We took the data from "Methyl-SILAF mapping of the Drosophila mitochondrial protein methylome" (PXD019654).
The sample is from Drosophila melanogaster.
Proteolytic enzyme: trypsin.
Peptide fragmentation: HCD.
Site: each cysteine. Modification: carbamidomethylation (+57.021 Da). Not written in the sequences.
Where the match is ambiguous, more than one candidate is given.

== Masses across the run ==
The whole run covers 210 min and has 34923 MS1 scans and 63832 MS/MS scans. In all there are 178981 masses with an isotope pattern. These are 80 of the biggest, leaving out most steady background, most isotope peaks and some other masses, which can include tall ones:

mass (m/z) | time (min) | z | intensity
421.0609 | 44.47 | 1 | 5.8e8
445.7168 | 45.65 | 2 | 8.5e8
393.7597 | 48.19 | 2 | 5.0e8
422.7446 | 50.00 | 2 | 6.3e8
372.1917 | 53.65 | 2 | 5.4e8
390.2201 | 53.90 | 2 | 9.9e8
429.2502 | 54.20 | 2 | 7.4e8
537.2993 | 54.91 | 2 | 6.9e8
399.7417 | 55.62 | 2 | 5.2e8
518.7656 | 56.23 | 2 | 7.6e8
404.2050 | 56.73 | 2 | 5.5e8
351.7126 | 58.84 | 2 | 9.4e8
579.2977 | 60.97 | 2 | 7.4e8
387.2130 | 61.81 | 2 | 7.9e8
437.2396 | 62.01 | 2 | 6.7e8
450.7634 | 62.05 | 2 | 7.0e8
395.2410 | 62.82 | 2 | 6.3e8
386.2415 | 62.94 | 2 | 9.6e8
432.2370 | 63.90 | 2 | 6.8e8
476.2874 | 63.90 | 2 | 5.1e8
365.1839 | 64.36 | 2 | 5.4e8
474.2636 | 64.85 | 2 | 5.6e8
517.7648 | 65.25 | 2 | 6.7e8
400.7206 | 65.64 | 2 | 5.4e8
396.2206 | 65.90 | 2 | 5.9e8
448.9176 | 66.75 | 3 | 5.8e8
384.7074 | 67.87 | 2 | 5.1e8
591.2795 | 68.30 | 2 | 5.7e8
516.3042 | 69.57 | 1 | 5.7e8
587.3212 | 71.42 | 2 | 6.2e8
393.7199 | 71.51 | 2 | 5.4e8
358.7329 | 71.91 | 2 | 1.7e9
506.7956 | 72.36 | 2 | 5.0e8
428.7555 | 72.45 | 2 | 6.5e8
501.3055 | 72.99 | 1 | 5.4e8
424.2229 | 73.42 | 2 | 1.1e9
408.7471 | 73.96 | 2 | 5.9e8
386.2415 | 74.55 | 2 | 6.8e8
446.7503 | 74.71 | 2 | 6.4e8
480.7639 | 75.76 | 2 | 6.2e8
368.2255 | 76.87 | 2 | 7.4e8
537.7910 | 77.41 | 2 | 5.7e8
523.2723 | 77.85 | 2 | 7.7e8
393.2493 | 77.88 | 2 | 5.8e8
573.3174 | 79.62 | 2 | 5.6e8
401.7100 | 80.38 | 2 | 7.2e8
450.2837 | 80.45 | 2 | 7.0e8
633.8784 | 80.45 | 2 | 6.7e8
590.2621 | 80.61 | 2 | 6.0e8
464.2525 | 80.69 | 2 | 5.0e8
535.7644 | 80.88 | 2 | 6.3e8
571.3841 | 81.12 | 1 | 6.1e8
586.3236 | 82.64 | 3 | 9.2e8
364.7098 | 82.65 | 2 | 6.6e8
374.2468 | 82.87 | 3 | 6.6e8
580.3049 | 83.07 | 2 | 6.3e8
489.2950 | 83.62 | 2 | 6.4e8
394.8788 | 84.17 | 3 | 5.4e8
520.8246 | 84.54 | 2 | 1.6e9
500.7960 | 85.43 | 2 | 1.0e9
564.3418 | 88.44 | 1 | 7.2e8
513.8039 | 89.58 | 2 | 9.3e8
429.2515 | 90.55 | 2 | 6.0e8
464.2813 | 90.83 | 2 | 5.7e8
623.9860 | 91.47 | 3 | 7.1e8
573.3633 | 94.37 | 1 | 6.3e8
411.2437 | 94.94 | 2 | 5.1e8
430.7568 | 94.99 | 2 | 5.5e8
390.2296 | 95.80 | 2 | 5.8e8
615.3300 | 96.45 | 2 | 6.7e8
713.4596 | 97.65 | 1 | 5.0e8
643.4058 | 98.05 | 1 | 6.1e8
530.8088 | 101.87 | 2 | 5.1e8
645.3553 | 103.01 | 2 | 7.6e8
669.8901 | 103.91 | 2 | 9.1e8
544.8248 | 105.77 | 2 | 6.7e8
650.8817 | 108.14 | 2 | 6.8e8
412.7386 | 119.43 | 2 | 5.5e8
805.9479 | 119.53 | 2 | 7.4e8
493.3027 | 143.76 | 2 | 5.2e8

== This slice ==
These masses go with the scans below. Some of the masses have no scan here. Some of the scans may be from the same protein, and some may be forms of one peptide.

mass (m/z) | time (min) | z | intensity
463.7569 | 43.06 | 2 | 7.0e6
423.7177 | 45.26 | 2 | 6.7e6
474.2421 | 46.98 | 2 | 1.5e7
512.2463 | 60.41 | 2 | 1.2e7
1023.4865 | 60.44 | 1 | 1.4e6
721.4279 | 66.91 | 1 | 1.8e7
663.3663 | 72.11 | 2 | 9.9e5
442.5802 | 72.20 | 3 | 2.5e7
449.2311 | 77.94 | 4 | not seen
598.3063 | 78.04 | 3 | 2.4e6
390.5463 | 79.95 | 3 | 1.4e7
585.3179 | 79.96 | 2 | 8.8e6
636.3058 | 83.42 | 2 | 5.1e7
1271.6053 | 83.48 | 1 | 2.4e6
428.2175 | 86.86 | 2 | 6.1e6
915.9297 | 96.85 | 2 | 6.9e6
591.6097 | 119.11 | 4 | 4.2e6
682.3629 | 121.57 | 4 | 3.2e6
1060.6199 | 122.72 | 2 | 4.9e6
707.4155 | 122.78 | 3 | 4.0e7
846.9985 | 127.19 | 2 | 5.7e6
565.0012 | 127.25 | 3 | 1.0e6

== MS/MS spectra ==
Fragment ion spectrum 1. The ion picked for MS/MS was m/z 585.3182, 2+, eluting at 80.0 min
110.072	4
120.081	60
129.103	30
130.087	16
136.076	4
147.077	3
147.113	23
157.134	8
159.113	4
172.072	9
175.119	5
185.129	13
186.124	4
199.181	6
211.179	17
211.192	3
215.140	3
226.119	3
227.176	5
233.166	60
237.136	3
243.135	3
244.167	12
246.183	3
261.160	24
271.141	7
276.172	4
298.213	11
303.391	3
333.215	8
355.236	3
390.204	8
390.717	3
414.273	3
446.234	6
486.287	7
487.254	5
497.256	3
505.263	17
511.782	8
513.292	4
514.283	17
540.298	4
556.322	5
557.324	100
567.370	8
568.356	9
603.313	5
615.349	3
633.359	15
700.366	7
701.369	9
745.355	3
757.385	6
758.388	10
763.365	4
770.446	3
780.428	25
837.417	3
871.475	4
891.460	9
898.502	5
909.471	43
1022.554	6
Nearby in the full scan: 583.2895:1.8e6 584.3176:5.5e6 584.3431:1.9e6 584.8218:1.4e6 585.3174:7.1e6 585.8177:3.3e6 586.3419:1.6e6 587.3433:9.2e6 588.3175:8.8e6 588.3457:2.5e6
Peaks accounted for:
147.113  y1 +K
246.183  y2 +V
333.215  y3 +S
505.263  y5 +GD
633.359  y6 +K
780.428  y7 +F
390.717  y7(2+)
909.471  y8 +E
1022.554  y9 +L
511.782  y9(2+)
261.160  b2 +FL
390.204  b3 +E
837.417  b7
129.103  y1-H2O
130.087  y1-NH3
487.254  y5-H2O
615.349  y6-H2O
891.460  y8-H2O
446.234  y8-H2O(2+)
233.166  a2
186.124  int(KG)
215.140  int(LE-CO)
243.135  int(LE)
276.172  int(FK)
120.081  immonium F
Call: FLEFKGDSVK (near certain)

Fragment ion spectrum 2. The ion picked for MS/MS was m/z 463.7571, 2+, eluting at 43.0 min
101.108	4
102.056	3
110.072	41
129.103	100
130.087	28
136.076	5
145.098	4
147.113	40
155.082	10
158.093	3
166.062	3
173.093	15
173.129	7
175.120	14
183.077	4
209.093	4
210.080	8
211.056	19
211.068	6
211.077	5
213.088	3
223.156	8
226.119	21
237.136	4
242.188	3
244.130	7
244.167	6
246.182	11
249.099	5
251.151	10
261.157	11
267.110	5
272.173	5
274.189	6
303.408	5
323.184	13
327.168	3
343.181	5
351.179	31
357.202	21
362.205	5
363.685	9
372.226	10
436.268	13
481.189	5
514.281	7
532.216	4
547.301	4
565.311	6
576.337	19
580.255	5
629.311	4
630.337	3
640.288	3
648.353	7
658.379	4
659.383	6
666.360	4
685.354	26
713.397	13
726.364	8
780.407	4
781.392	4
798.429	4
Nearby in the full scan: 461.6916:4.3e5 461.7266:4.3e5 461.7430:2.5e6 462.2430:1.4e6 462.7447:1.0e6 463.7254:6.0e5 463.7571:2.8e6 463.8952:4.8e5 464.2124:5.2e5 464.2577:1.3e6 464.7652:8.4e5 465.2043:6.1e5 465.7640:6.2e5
Peaks accounted for:
147.113  y1 +K
261.157  y2 +N
362.205  y3 +T
576.337  y5 +IT
713.397  y6 +H
357.202  y6(2+)
351.179  b4
565.311  b6 +IT
666.360  b7 +T
780.407  b8 +N
129.103  y1-H2O
130.087  y1-NH3
244.130  y2-NH3
547.301  b6-H2O
648.353  b7-H2O
323.184  a4
101.108  immonium K
110.072  immonium H
Call: GGVHITTNK (near certain)

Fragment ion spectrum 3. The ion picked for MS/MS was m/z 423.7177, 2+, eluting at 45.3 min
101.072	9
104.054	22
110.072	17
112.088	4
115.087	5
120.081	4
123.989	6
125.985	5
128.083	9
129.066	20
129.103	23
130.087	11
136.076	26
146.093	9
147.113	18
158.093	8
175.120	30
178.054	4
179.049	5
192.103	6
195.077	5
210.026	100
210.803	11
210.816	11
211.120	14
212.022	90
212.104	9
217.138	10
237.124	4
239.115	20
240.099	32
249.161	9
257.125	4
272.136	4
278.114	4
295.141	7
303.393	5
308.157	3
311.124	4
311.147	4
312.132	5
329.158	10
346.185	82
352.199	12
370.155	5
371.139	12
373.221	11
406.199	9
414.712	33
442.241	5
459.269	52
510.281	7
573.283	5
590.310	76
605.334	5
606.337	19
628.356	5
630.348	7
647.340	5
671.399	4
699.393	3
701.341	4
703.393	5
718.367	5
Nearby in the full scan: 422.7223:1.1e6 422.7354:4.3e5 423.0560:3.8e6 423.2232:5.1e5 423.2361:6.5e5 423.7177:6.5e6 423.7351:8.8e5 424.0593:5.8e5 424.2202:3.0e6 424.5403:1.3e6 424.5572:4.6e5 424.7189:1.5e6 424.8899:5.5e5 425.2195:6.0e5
Peaks accounted for:
175.120  y1 +R
346.185  y3 +GN
459.269  y4 +I
590.310  y5 +M
718.367  y6 +Q
257.125  b2 +QQ
158.093  y1-NH3
272.136  y2-NH3
329.158  y3-NH3
442.241  y4-NH3
573.283  y5-NH3
701.341  y6-NH3
239.115  b2-H2O
240.099  b2-NH3
370.155  b3-H2O
371.139  b3-NH3
101.072  a1
414.712  p-H2O(2+)
104.054  immonium M
112.088  immonium R-NH3
Call: QQMIGNR (near certain)

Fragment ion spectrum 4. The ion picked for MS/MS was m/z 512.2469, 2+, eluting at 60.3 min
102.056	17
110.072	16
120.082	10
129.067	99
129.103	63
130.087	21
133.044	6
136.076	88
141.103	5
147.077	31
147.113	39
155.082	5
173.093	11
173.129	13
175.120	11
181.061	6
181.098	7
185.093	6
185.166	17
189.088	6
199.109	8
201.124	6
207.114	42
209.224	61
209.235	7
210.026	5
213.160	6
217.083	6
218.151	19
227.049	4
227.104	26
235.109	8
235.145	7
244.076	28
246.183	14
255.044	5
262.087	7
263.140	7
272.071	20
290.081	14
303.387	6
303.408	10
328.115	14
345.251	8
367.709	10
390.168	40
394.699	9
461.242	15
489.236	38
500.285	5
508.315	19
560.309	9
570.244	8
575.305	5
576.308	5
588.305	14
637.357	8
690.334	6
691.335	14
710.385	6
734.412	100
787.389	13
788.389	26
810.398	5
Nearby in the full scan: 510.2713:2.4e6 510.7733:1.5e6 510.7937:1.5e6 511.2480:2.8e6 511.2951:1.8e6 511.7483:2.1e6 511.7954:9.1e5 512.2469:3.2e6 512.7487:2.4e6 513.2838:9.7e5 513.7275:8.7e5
Peaks accounted for:
147.113  y1 +K
246.183  y2 +V
345.251  y3 +V
508.315  y4 +Y
637.357  y5 +E
734.412  y6 +P
367.709  y6(2+)
290.081  b2 +EC
129.103  y1-H2O
130.087  y1-NH3
272.071  b2-H2O
102.056  a1
262.087  a2
390.168  int(PEY)
489.236  int(PEYV)
588.305  int(PEYVV)
133.044  immonium C(cam)
136.076  immonium Y
Call: ECPEYVVK (near certain)

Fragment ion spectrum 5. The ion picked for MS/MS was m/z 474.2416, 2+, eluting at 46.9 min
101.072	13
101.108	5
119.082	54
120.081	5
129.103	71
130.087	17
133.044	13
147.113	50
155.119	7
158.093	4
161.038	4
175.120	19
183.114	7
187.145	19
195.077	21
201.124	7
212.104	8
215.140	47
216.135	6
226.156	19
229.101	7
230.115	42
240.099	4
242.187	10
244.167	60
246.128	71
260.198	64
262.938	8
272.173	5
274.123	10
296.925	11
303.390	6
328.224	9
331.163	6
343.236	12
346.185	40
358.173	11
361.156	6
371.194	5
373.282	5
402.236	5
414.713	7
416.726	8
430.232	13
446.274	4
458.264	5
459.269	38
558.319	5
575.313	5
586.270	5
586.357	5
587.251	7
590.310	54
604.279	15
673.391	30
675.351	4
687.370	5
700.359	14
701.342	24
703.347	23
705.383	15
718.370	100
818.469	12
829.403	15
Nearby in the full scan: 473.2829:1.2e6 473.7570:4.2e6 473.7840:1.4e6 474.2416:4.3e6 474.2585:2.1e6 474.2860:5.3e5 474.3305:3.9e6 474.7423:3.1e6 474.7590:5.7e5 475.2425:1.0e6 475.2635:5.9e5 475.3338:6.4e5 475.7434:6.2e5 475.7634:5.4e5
Against scan 3, the neutral mass is about 101.05 Da heavier. The peaks in common include that scan's y1, y3, y4, y5 and y6. Moved by the same mass: that scan's b2 to 358.173 (b3 here).
Peaks accounted for:
175.120  y1 +R
346.185  y3 +GN
459.269  y4 +I
590.310  y5 +M
718.370  y6 +Q
230.115  b2 +TQ
358.173  b3 +Q
158.093  y1-NH3
701.342  y6-NH3
829.403  y7-NH3
212.104  b2-H2O
101.072  immonium Q
Call: TQQMIGNR (near certain)

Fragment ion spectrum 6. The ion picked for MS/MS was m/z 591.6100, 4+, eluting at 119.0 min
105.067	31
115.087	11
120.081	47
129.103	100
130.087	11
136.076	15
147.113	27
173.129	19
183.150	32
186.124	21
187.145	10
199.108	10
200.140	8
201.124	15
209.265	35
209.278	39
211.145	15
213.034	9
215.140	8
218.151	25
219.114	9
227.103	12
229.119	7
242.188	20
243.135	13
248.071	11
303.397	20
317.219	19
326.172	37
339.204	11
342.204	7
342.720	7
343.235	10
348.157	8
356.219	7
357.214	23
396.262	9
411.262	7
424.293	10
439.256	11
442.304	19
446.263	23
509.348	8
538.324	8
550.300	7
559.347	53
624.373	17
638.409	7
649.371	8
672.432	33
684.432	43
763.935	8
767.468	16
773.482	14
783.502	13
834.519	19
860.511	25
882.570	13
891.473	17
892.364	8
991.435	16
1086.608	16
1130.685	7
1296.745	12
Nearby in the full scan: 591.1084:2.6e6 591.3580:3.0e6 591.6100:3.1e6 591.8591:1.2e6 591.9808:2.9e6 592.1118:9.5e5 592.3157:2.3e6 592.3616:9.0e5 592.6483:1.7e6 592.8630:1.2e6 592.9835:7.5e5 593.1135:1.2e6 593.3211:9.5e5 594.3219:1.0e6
Peaks accounted for:
147.113  y1 +K
218.151  y2 +A
317.219  y3 +V
446.263  y4 +E
559.347  y5 +L
672.432  y6 +L
773.482  y7 +T
860.511  y8 +S
1086.608  y10 +PE
1296.745  y12 +PI
242.188  b2 +IK
343.235  b3 +T
442.304  b4 +V
767.468  b7 +PLD
638.409  b12(2+)
129.103  y1-H2O
130.087  y1-NH3
200.140  y2-H2O
201.124  y2-NH3
424.293  b4-H2O
326.172  int(PLD)
342.204  int(LDI)
356.219  int(LLE)
396.262  int(IGKP)
411.262  int(TVPL)
439.256  int(PLDI)
624.373  int(PLDIGK)
Call: IKTVPLDIGKPIPESTLLEVAK isolated at M+2 (near certain)

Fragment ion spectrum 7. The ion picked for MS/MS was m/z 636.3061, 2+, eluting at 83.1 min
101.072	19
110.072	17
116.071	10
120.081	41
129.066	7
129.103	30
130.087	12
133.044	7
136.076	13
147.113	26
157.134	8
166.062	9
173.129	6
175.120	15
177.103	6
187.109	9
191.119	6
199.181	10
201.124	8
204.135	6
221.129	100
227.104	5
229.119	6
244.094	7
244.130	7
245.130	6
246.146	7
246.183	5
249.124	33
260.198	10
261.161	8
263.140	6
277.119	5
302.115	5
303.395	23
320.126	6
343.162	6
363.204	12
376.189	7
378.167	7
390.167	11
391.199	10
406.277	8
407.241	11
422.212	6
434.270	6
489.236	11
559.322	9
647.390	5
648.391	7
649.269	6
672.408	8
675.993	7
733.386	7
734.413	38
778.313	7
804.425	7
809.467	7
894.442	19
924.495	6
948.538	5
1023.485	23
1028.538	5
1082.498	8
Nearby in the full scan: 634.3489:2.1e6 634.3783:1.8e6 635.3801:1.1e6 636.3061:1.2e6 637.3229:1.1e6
Relative to scan 4, this peptide measures about 248.12 Da heavier. Shared peaks include scan 4's y1, y2 and y6.
Peaks accounted for:
147.113  y1 +K
246.183  y2 +V
734.413  y6
894.442  y7 +C
1023.485  y8 +E
249.124  b2 +TF
378.167  b3 +E
129.103  y1-H2O
130.087  y1-NH3
221.129  a2
227.104  int(PE)
263.140  int(YV)
277.119  int(FE)
390.167  int(PEY)
489.236  int(PEYV)
120.081  immonium F
133.044  immonium C(cam)
136.076  immonium Y
Call: TFECPEYVVK (near certain)

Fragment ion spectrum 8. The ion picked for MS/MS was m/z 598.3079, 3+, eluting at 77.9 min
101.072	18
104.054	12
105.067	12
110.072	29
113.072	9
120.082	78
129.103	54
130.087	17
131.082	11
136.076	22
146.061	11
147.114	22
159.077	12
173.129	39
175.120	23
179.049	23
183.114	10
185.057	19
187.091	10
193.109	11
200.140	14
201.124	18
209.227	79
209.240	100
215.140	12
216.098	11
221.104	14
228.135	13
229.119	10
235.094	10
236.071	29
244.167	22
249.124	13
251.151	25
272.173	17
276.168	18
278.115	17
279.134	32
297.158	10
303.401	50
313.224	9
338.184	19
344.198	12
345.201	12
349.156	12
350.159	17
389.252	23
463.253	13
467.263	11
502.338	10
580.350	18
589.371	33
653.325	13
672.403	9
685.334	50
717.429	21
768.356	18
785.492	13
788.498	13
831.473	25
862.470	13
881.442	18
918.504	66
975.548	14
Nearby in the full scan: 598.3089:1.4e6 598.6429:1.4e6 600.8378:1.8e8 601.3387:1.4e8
Peaks accounted for:
147.114  y1 +K
131.082  y2(2+) +N
463.253  y4 +TT
159.077  b2 +GT
129.103  y1-H2O
130.087  y1-NH3
344.198  y3-H2O
110.072  immonium H
120.082  immonium F
Call: GTFDNGFKGGVHITTNK (long shot)

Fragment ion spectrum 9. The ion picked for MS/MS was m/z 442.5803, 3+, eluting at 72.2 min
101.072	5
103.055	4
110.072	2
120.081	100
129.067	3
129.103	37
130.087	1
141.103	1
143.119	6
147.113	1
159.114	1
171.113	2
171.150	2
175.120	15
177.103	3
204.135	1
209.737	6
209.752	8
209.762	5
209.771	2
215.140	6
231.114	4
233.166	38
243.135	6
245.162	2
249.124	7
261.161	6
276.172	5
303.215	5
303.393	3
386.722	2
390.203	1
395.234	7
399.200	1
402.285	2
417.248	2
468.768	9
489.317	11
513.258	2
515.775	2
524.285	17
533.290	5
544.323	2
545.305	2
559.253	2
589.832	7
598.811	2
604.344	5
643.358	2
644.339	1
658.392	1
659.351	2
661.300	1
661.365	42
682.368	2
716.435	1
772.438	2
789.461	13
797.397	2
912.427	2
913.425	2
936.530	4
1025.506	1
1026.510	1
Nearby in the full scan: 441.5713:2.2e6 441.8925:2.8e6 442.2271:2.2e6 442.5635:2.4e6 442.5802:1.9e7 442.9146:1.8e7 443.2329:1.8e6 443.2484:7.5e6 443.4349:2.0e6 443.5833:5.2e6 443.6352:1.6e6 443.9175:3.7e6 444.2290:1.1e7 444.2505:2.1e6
Relative to scan 1, the neutral mass is about 156.10 Da heavier. Shared peaks include that scan's b2 and b3. Moved by the same mass: that scan's y1 to 303.215 (y2 here), y2 to 402.285 (y3 here), y3 to 489.317 (y4 here), y5 to 661.365 (y6 here), y6 to 789.461 (y7 here).
Peaks accounted for:
175.120  y1 +R
303.215  y2 +K
402.285  y3 +V
489.317  y4 +S
245.162  y4(2+)
604.344  y5 +D
661.365  y6 +G
789.461  y7 +K
395.234  y7(2+)
936.530  y8 +F
468.768  y8(2+)
533.290  y9(2+) +E
589.832  y10(2+) +L
261.161  b2 +FL
390.203  b3 +E
643.358  y6-H2O
644.339  y6-NH3
772.438  y7-NH3
386.722  y7-NH3(2+)
524.285  y9-H2O(2+)
233.166  a2
215.140  int(LE-CO)
243.135  int(LE)
276.172  int(FK)
120.081  immonium F
Call: FLEFKGDSVKR (near certain)

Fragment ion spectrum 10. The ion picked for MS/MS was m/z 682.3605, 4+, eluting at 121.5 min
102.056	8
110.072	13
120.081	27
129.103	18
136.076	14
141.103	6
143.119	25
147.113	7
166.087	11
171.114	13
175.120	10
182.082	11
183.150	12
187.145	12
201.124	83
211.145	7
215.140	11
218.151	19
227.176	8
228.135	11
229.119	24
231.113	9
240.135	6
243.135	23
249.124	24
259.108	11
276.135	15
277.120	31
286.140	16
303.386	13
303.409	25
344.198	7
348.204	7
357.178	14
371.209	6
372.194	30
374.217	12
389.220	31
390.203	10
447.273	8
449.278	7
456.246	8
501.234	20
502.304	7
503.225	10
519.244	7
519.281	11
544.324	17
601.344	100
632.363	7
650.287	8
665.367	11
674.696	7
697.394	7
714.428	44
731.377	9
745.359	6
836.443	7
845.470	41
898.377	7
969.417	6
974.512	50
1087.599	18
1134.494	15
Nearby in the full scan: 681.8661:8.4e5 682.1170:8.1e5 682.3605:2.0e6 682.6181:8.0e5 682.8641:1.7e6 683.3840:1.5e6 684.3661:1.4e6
Peaks accounted for:
147.113  y1 +K
218.151  y2 +A
519.281  y5 +SVD
632.363  y6 +I
731.377  y14(2+)
836.443  y16(2+) +PL
171.114  b2 +AV
286.140  b3 +D
357.178  b4 +A
456.246  b5 +V
697.394  b7 +QI
129.103  y1-H2O
201.124  y2-NH3
143.119  a2
102.056  immonium E
Call: AVDAVQIEIN(deam)PLAETDKGEVISVDAK isolated at M+1 (likely); alternatively AVDAVQIEINPLAETDKGEVISVDAK isolated at M+2 (long shot)
Deamidation and a 13C precursor both add about 1 Da.

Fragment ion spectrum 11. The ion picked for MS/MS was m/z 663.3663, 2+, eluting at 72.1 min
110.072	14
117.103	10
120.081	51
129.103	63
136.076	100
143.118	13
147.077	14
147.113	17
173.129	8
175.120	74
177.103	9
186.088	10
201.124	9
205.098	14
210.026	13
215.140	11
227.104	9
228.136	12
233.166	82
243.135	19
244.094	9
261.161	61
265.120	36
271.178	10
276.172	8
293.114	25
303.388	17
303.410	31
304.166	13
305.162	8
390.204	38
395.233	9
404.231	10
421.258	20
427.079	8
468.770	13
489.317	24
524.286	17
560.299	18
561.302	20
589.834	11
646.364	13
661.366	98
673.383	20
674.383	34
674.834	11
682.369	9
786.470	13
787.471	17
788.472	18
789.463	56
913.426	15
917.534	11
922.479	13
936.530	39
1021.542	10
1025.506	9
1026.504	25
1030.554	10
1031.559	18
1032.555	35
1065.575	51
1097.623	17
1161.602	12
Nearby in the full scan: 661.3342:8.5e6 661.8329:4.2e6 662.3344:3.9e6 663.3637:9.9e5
Same neutral mass as scan 9, in a different charge state and at about the same time. Recurring here: that scan's y1, y4, y6, y7, y7(2+), y8, y8(2+) and y10(2+).
Peaks accounted for:
175.120  y1 +R
489.317  y4 +SVK
661.366  y6 +GD
789.463  y7 +K
395.233  y7(2+)
936.530  y8 +F
468.770  y8(2+)
1065.575  y9 +E
589.834  y10(2+) +L
261.161  b2 +FL
390.204  b3 +E
524.286  y9-H2O(2+)
233.166  a2
215.140  int(LE-CO)
243.135  int(LE)
276.172  int(FK)
120.081  immonium F
Call: FLEFKGDSVKR (near certain)

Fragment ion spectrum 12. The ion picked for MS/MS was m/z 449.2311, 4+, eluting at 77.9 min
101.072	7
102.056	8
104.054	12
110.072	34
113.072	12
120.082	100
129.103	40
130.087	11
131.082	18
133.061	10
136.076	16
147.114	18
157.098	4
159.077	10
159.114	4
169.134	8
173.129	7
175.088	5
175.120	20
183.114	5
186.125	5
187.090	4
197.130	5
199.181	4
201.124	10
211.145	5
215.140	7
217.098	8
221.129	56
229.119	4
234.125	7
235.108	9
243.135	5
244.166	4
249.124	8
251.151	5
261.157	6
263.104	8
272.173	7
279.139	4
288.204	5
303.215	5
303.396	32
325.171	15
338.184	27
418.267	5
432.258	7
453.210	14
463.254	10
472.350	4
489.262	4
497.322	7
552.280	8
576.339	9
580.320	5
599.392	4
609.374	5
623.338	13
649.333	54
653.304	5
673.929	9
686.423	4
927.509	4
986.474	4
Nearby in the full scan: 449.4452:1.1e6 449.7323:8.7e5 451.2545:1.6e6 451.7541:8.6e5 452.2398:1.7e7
Peaks accounted for:
147.114  y1 +K
261.157  y2 +N
131.082  y2(2+)
463.254  y4 +TT
576.339  y5 +I
159.077  b2 +GT
129.103  y1-H2O
130.087  y1-NH3
110.072  immonium H
120.082  immonium F
Call: GTFDNGFKGGVHITTNK isolated at M+1 (toss-up); alternatively GTFDN(deam)GFKGGVHITTNK (long shot)
Deamidation and a 13C precursor both add about 1 Da.

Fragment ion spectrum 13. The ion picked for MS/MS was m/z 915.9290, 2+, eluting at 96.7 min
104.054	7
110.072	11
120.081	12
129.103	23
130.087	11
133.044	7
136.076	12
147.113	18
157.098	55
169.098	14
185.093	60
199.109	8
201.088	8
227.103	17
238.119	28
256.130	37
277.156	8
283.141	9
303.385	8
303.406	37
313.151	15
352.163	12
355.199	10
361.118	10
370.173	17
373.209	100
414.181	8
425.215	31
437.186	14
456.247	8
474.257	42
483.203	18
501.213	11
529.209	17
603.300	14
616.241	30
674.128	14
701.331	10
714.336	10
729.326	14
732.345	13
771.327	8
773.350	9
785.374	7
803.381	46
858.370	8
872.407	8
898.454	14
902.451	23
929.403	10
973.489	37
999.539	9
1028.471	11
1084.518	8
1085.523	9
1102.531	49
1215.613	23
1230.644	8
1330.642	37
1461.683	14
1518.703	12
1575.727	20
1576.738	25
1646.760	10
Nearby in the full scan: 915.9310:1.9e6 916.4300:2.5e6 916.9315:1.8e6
Peaks accounted for:
147.113  y1 +K
373.209  y3 +PE
474.257  y4 +T
603.300  y5 +E
732.345  y6 +E
803.381  y7 +A
902.451  y8 +V
973.489  y9 +A
1102.531  y10 +E
1215.613  y11 +I
1330.642  y12 +D
1461.683  y13 +M
1518.703  y14 +G
1575.727  y15 +G
1646.760  y16 +A
872.407  y17(2+) +P
185.093  b2 +SP
256.130  b3 +A
313.151  b4 +G
370.173  b5 +G
501.213  b6 +M
616.241  b7 +D
729.326  b8 +I
858.370  b9 +E
929.403  b10 +A
1028.471  b11 +V
129.103  y1-H2O
130.087  y1-NH3
355.199  y3-H2O
456.247  y4-H2O
714.336  y6-H2O
785.374  y7-H2O
1084.518  y10-H2O
238.119  b3-H2O
352.163  b5-H2O
483.203  b6-H2O
157.098  a2
701.331  a8
169.098  int(PA)
199.109  int(TP)
201.088  int(EA)
227.103  int(PE)
283.141  int(PAGG)
361.118  int(GGMD)
414.181  int(PAGGM)
529.209  int(PAGGMD)
104.054  immonium M
1085.523  y10-H2O 13C
1576.738  y15 13C
Call: SPAGGMDIEAVAEETPEK (near certain)

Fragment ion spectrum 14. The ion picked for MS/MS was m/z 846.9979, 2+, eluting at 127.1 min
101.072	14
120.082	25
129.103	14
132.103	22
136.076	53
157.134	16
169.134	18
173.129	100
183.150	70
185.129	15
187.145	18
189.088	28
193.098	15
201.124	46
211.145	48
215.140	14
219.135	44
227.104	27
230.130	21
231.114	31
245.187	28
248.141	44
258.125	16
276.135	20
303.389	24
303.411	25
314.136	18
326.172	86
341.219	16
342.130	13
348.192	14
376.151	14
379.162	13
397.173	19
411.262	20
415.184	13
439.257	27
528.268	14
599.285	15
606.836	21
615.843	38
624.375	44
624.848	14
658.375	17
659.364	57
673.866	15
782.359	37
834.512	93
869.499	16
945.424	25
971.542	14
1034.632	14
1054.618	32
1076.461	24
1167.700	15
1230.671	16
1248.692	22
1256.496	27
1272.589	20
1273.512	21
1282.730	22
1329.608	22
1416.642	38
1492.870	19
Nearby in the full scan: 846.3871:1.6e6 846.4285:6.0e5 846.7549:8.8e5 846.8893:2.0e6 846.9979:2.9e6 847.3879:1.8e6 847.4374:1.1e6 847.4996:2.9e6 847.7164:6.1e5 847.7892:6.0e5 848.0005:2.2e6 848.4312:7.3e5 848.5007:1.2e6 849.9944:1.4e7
Peaks accounted for:
132.103  y1 +L
245.187  y2 +L
659.364  y6
869.499  y8 +PI
1054.618  y10 +GK
1167.700  y11 +I
1282.730  y12 +D
1492.870  y14 +PL
201.124  b2 +TV
411.262  b4 +PL
1034.632  b10
173.129  a2
314.136  int(PES)
326.172  int(PLD)
415.184  int(PEST)
439.257  int(PLDI)
528.268  int(PESTL)
624.375  int(PLDIGK)
Call: TVPLDIGKPIPESTLL (near certain)

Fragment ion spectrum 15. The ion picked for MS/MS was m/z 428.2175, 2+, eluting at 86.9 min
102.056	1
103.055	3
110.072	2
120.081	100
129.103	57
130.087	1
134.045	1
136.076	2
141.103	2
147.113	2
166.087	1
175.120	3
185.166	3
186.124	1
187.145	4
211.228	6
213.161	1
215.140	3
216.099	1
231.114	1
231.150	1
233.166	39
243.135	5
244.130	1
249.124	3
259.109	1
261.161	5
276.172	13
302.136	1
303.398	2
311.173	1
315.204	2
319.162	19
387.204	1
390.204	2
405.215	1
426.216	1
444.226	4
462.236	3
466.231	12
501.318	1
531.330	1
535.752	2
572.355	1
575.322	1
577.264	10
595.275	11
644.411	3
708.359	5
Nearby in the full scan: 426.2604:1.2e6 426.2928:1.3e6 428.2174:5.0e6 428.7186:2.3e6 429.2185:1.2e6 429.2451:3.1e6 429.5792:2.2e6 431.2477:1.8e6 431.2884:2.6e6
Compared with scan 1, this peptide measures about 314.20 Da lighter. Shared peaks include that scan's b2 and b3. Moved by the same mass: that scan's y6 to 319.162 (y3 here), y7 to 466.231 (y4 here), y8 to 595.275 (y5 here), y9 to 708.359 (y6 here).
Peaks accounted for:
134.045  y1 +D
319.162  y3 +KG
466.231  y4 +F
595.275  y5 +E
708.359  y6 +L
261.161  b2 +FL
390.204  b3 +E
302.136  y3-NH3
577.264  y5-H2O
233.166  a2
186.124  int(KG)
215.140  int(LE-CO)
243.135  int(LE)
276.172  int(FK)
387.204  int(EFK-H2O)
405.215  int(EFK)
462.236  int(EFKG)
102.056  immonium E
120.081  immonium F
Call: FLEFKGD (near certain)

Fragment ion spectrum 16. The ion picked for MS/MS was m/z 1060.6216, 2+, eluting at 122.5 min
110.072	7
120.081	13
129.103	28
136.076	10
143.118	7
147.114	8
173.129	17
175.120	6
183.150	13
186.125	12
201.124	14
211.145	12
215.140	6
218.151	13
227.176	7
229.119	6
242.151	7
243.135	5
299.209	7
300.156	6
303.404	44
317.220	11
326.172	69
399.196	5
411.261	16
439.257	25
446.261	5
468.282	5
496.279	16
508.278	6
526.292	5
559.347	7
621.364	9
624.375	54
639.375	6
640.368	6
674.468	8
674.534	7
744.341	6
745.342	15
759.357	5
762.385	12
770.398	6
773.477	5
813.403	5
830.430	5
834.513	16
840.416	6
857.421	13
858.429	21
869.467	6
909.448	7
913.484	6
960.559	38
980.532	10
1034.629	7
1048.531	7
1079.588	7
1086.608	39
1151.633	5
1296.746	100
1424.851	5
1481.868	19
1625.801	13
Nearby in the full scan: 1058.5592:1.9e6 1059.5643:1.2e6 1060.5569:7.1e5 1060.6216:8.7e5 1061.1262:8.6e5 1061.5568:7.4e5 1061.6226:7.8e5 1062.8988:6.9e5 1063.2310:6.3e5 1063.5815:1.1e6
Against scan 14, the neutral mass is about 427.25 Da heavier. Shared peaks include that scan's b2, b4 and b10. Moved by the same mass: that scan's y1 to 559.347 (y5 here), y6 to 1086.608 (y10 here), y8 to 1296.746 (y12 here), y10 to 1481.868 (y14 here).
Peaks accounted for:
147.114  y1 +K
218.151  y2 +A
317.220  y3 +V
446.261  y4 +E
559.347  y5 +L
773.477  y7 +TL
1086.608  y10 +PES
1296.746  y12 +PI
1424.851  y13 +K
1481.868  y14 +G
960.559  y18(2+)
201.124  b2 +TV
411.261  b4 +PL
526.292  b5 +D
639.375  b6 +I
1034.629  b10
129.103  y1-H2O
299.209  y3-H2O
640.368  y12-NH3(2+)
508.278  b5-H2O
621.364  b6-H2O
173.129  a2
300.156  int(EVA)
326.172  int(PLD)
439.257  int(PLDI)
496.279  int(PLDIG)
624.375  int(PLDIGK)
Call: TVPLDIGKPIPESTLLEVAK (near certain)

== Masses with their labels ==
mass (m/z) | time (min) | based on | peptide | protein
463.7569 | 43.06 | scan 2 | GGVHITTNK | ScsbetaG
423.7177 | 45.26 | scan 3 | QQMIGNR | ScsbetaG
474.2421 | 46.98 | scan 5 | TQQMIGNR | ScsbetaG
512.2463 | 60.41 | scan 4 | ECPEYVVK | ScsbetaG
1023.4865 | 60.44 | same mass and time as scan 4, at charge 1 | ECPEYVVK | ScsbetaG
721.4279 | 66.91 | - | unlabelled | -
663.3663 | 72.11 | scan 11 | FLEFKGDSVKR | ScsbetaG
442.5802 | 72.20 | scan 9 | FLEFKGDSVKR | ScsbetaG
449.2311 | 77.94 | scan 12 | GTFDNGFKGGVHITTNK isolated at M+1 (only a guess) | ScsbetaG, if the peptide is right
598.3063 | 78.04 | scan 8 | GTFDNGFKGGVHITTNK (only a guess) | ScsbetaG, if the peptide is right
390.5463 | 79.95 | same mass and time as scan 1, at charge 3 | FLEFKGDSVK | ScsbetaG
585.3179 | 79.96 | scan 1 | FLEFKGDSVK | ScsbetaG
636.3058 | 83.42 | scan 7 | TFECPEYVVK | ScsbetaG
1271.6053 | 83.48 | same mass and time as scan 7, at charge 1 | TFECPEYVVK | ScsbetaG
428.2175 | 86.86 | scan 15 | FLEFKGD | ScsbetaG
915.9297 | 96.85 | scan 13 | SPAGGMDIEAVAEETPEK | ScsbetaG
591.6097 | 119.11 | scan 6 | IKTVPLDIGKPIPESTLLEVAK isolated at M+2 | ScsbetaG
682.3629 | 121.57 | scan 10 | AVDAVQIEIN(deam)PLAETDKGEVISVDAK isolated at M+1 (uncertain) | ScsbetaG
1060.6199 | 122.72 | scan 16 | TVPLDIGKPIPESTLLEVAK | ScsbetaG
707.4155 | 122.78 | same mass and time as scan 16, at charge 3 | TVPLDIGKPIPESTLLEVAK | ScsbetaG
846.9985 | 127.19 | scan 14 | TVPLDIGKPIPESTLL | ScsbetaG
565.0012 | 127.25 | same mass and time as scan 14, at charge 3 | TVPLDIGKPIPESTLL | ScsbetaG

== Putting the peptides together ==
- Scans 1, 2, 3, 4, 5, 6, 7, 9, 10, 11, 13, 14, 15 and 16: 13 peptides of Succinate--CoA ligase [GDP-forming] subunit beta, mitochondrial (ScsbetaG, Q9V470). These scans cover residues 59-68, 87-95, 102-109, 155-205 and 219-244 of its 416 residues. Scans 8 and 12 may belong here too.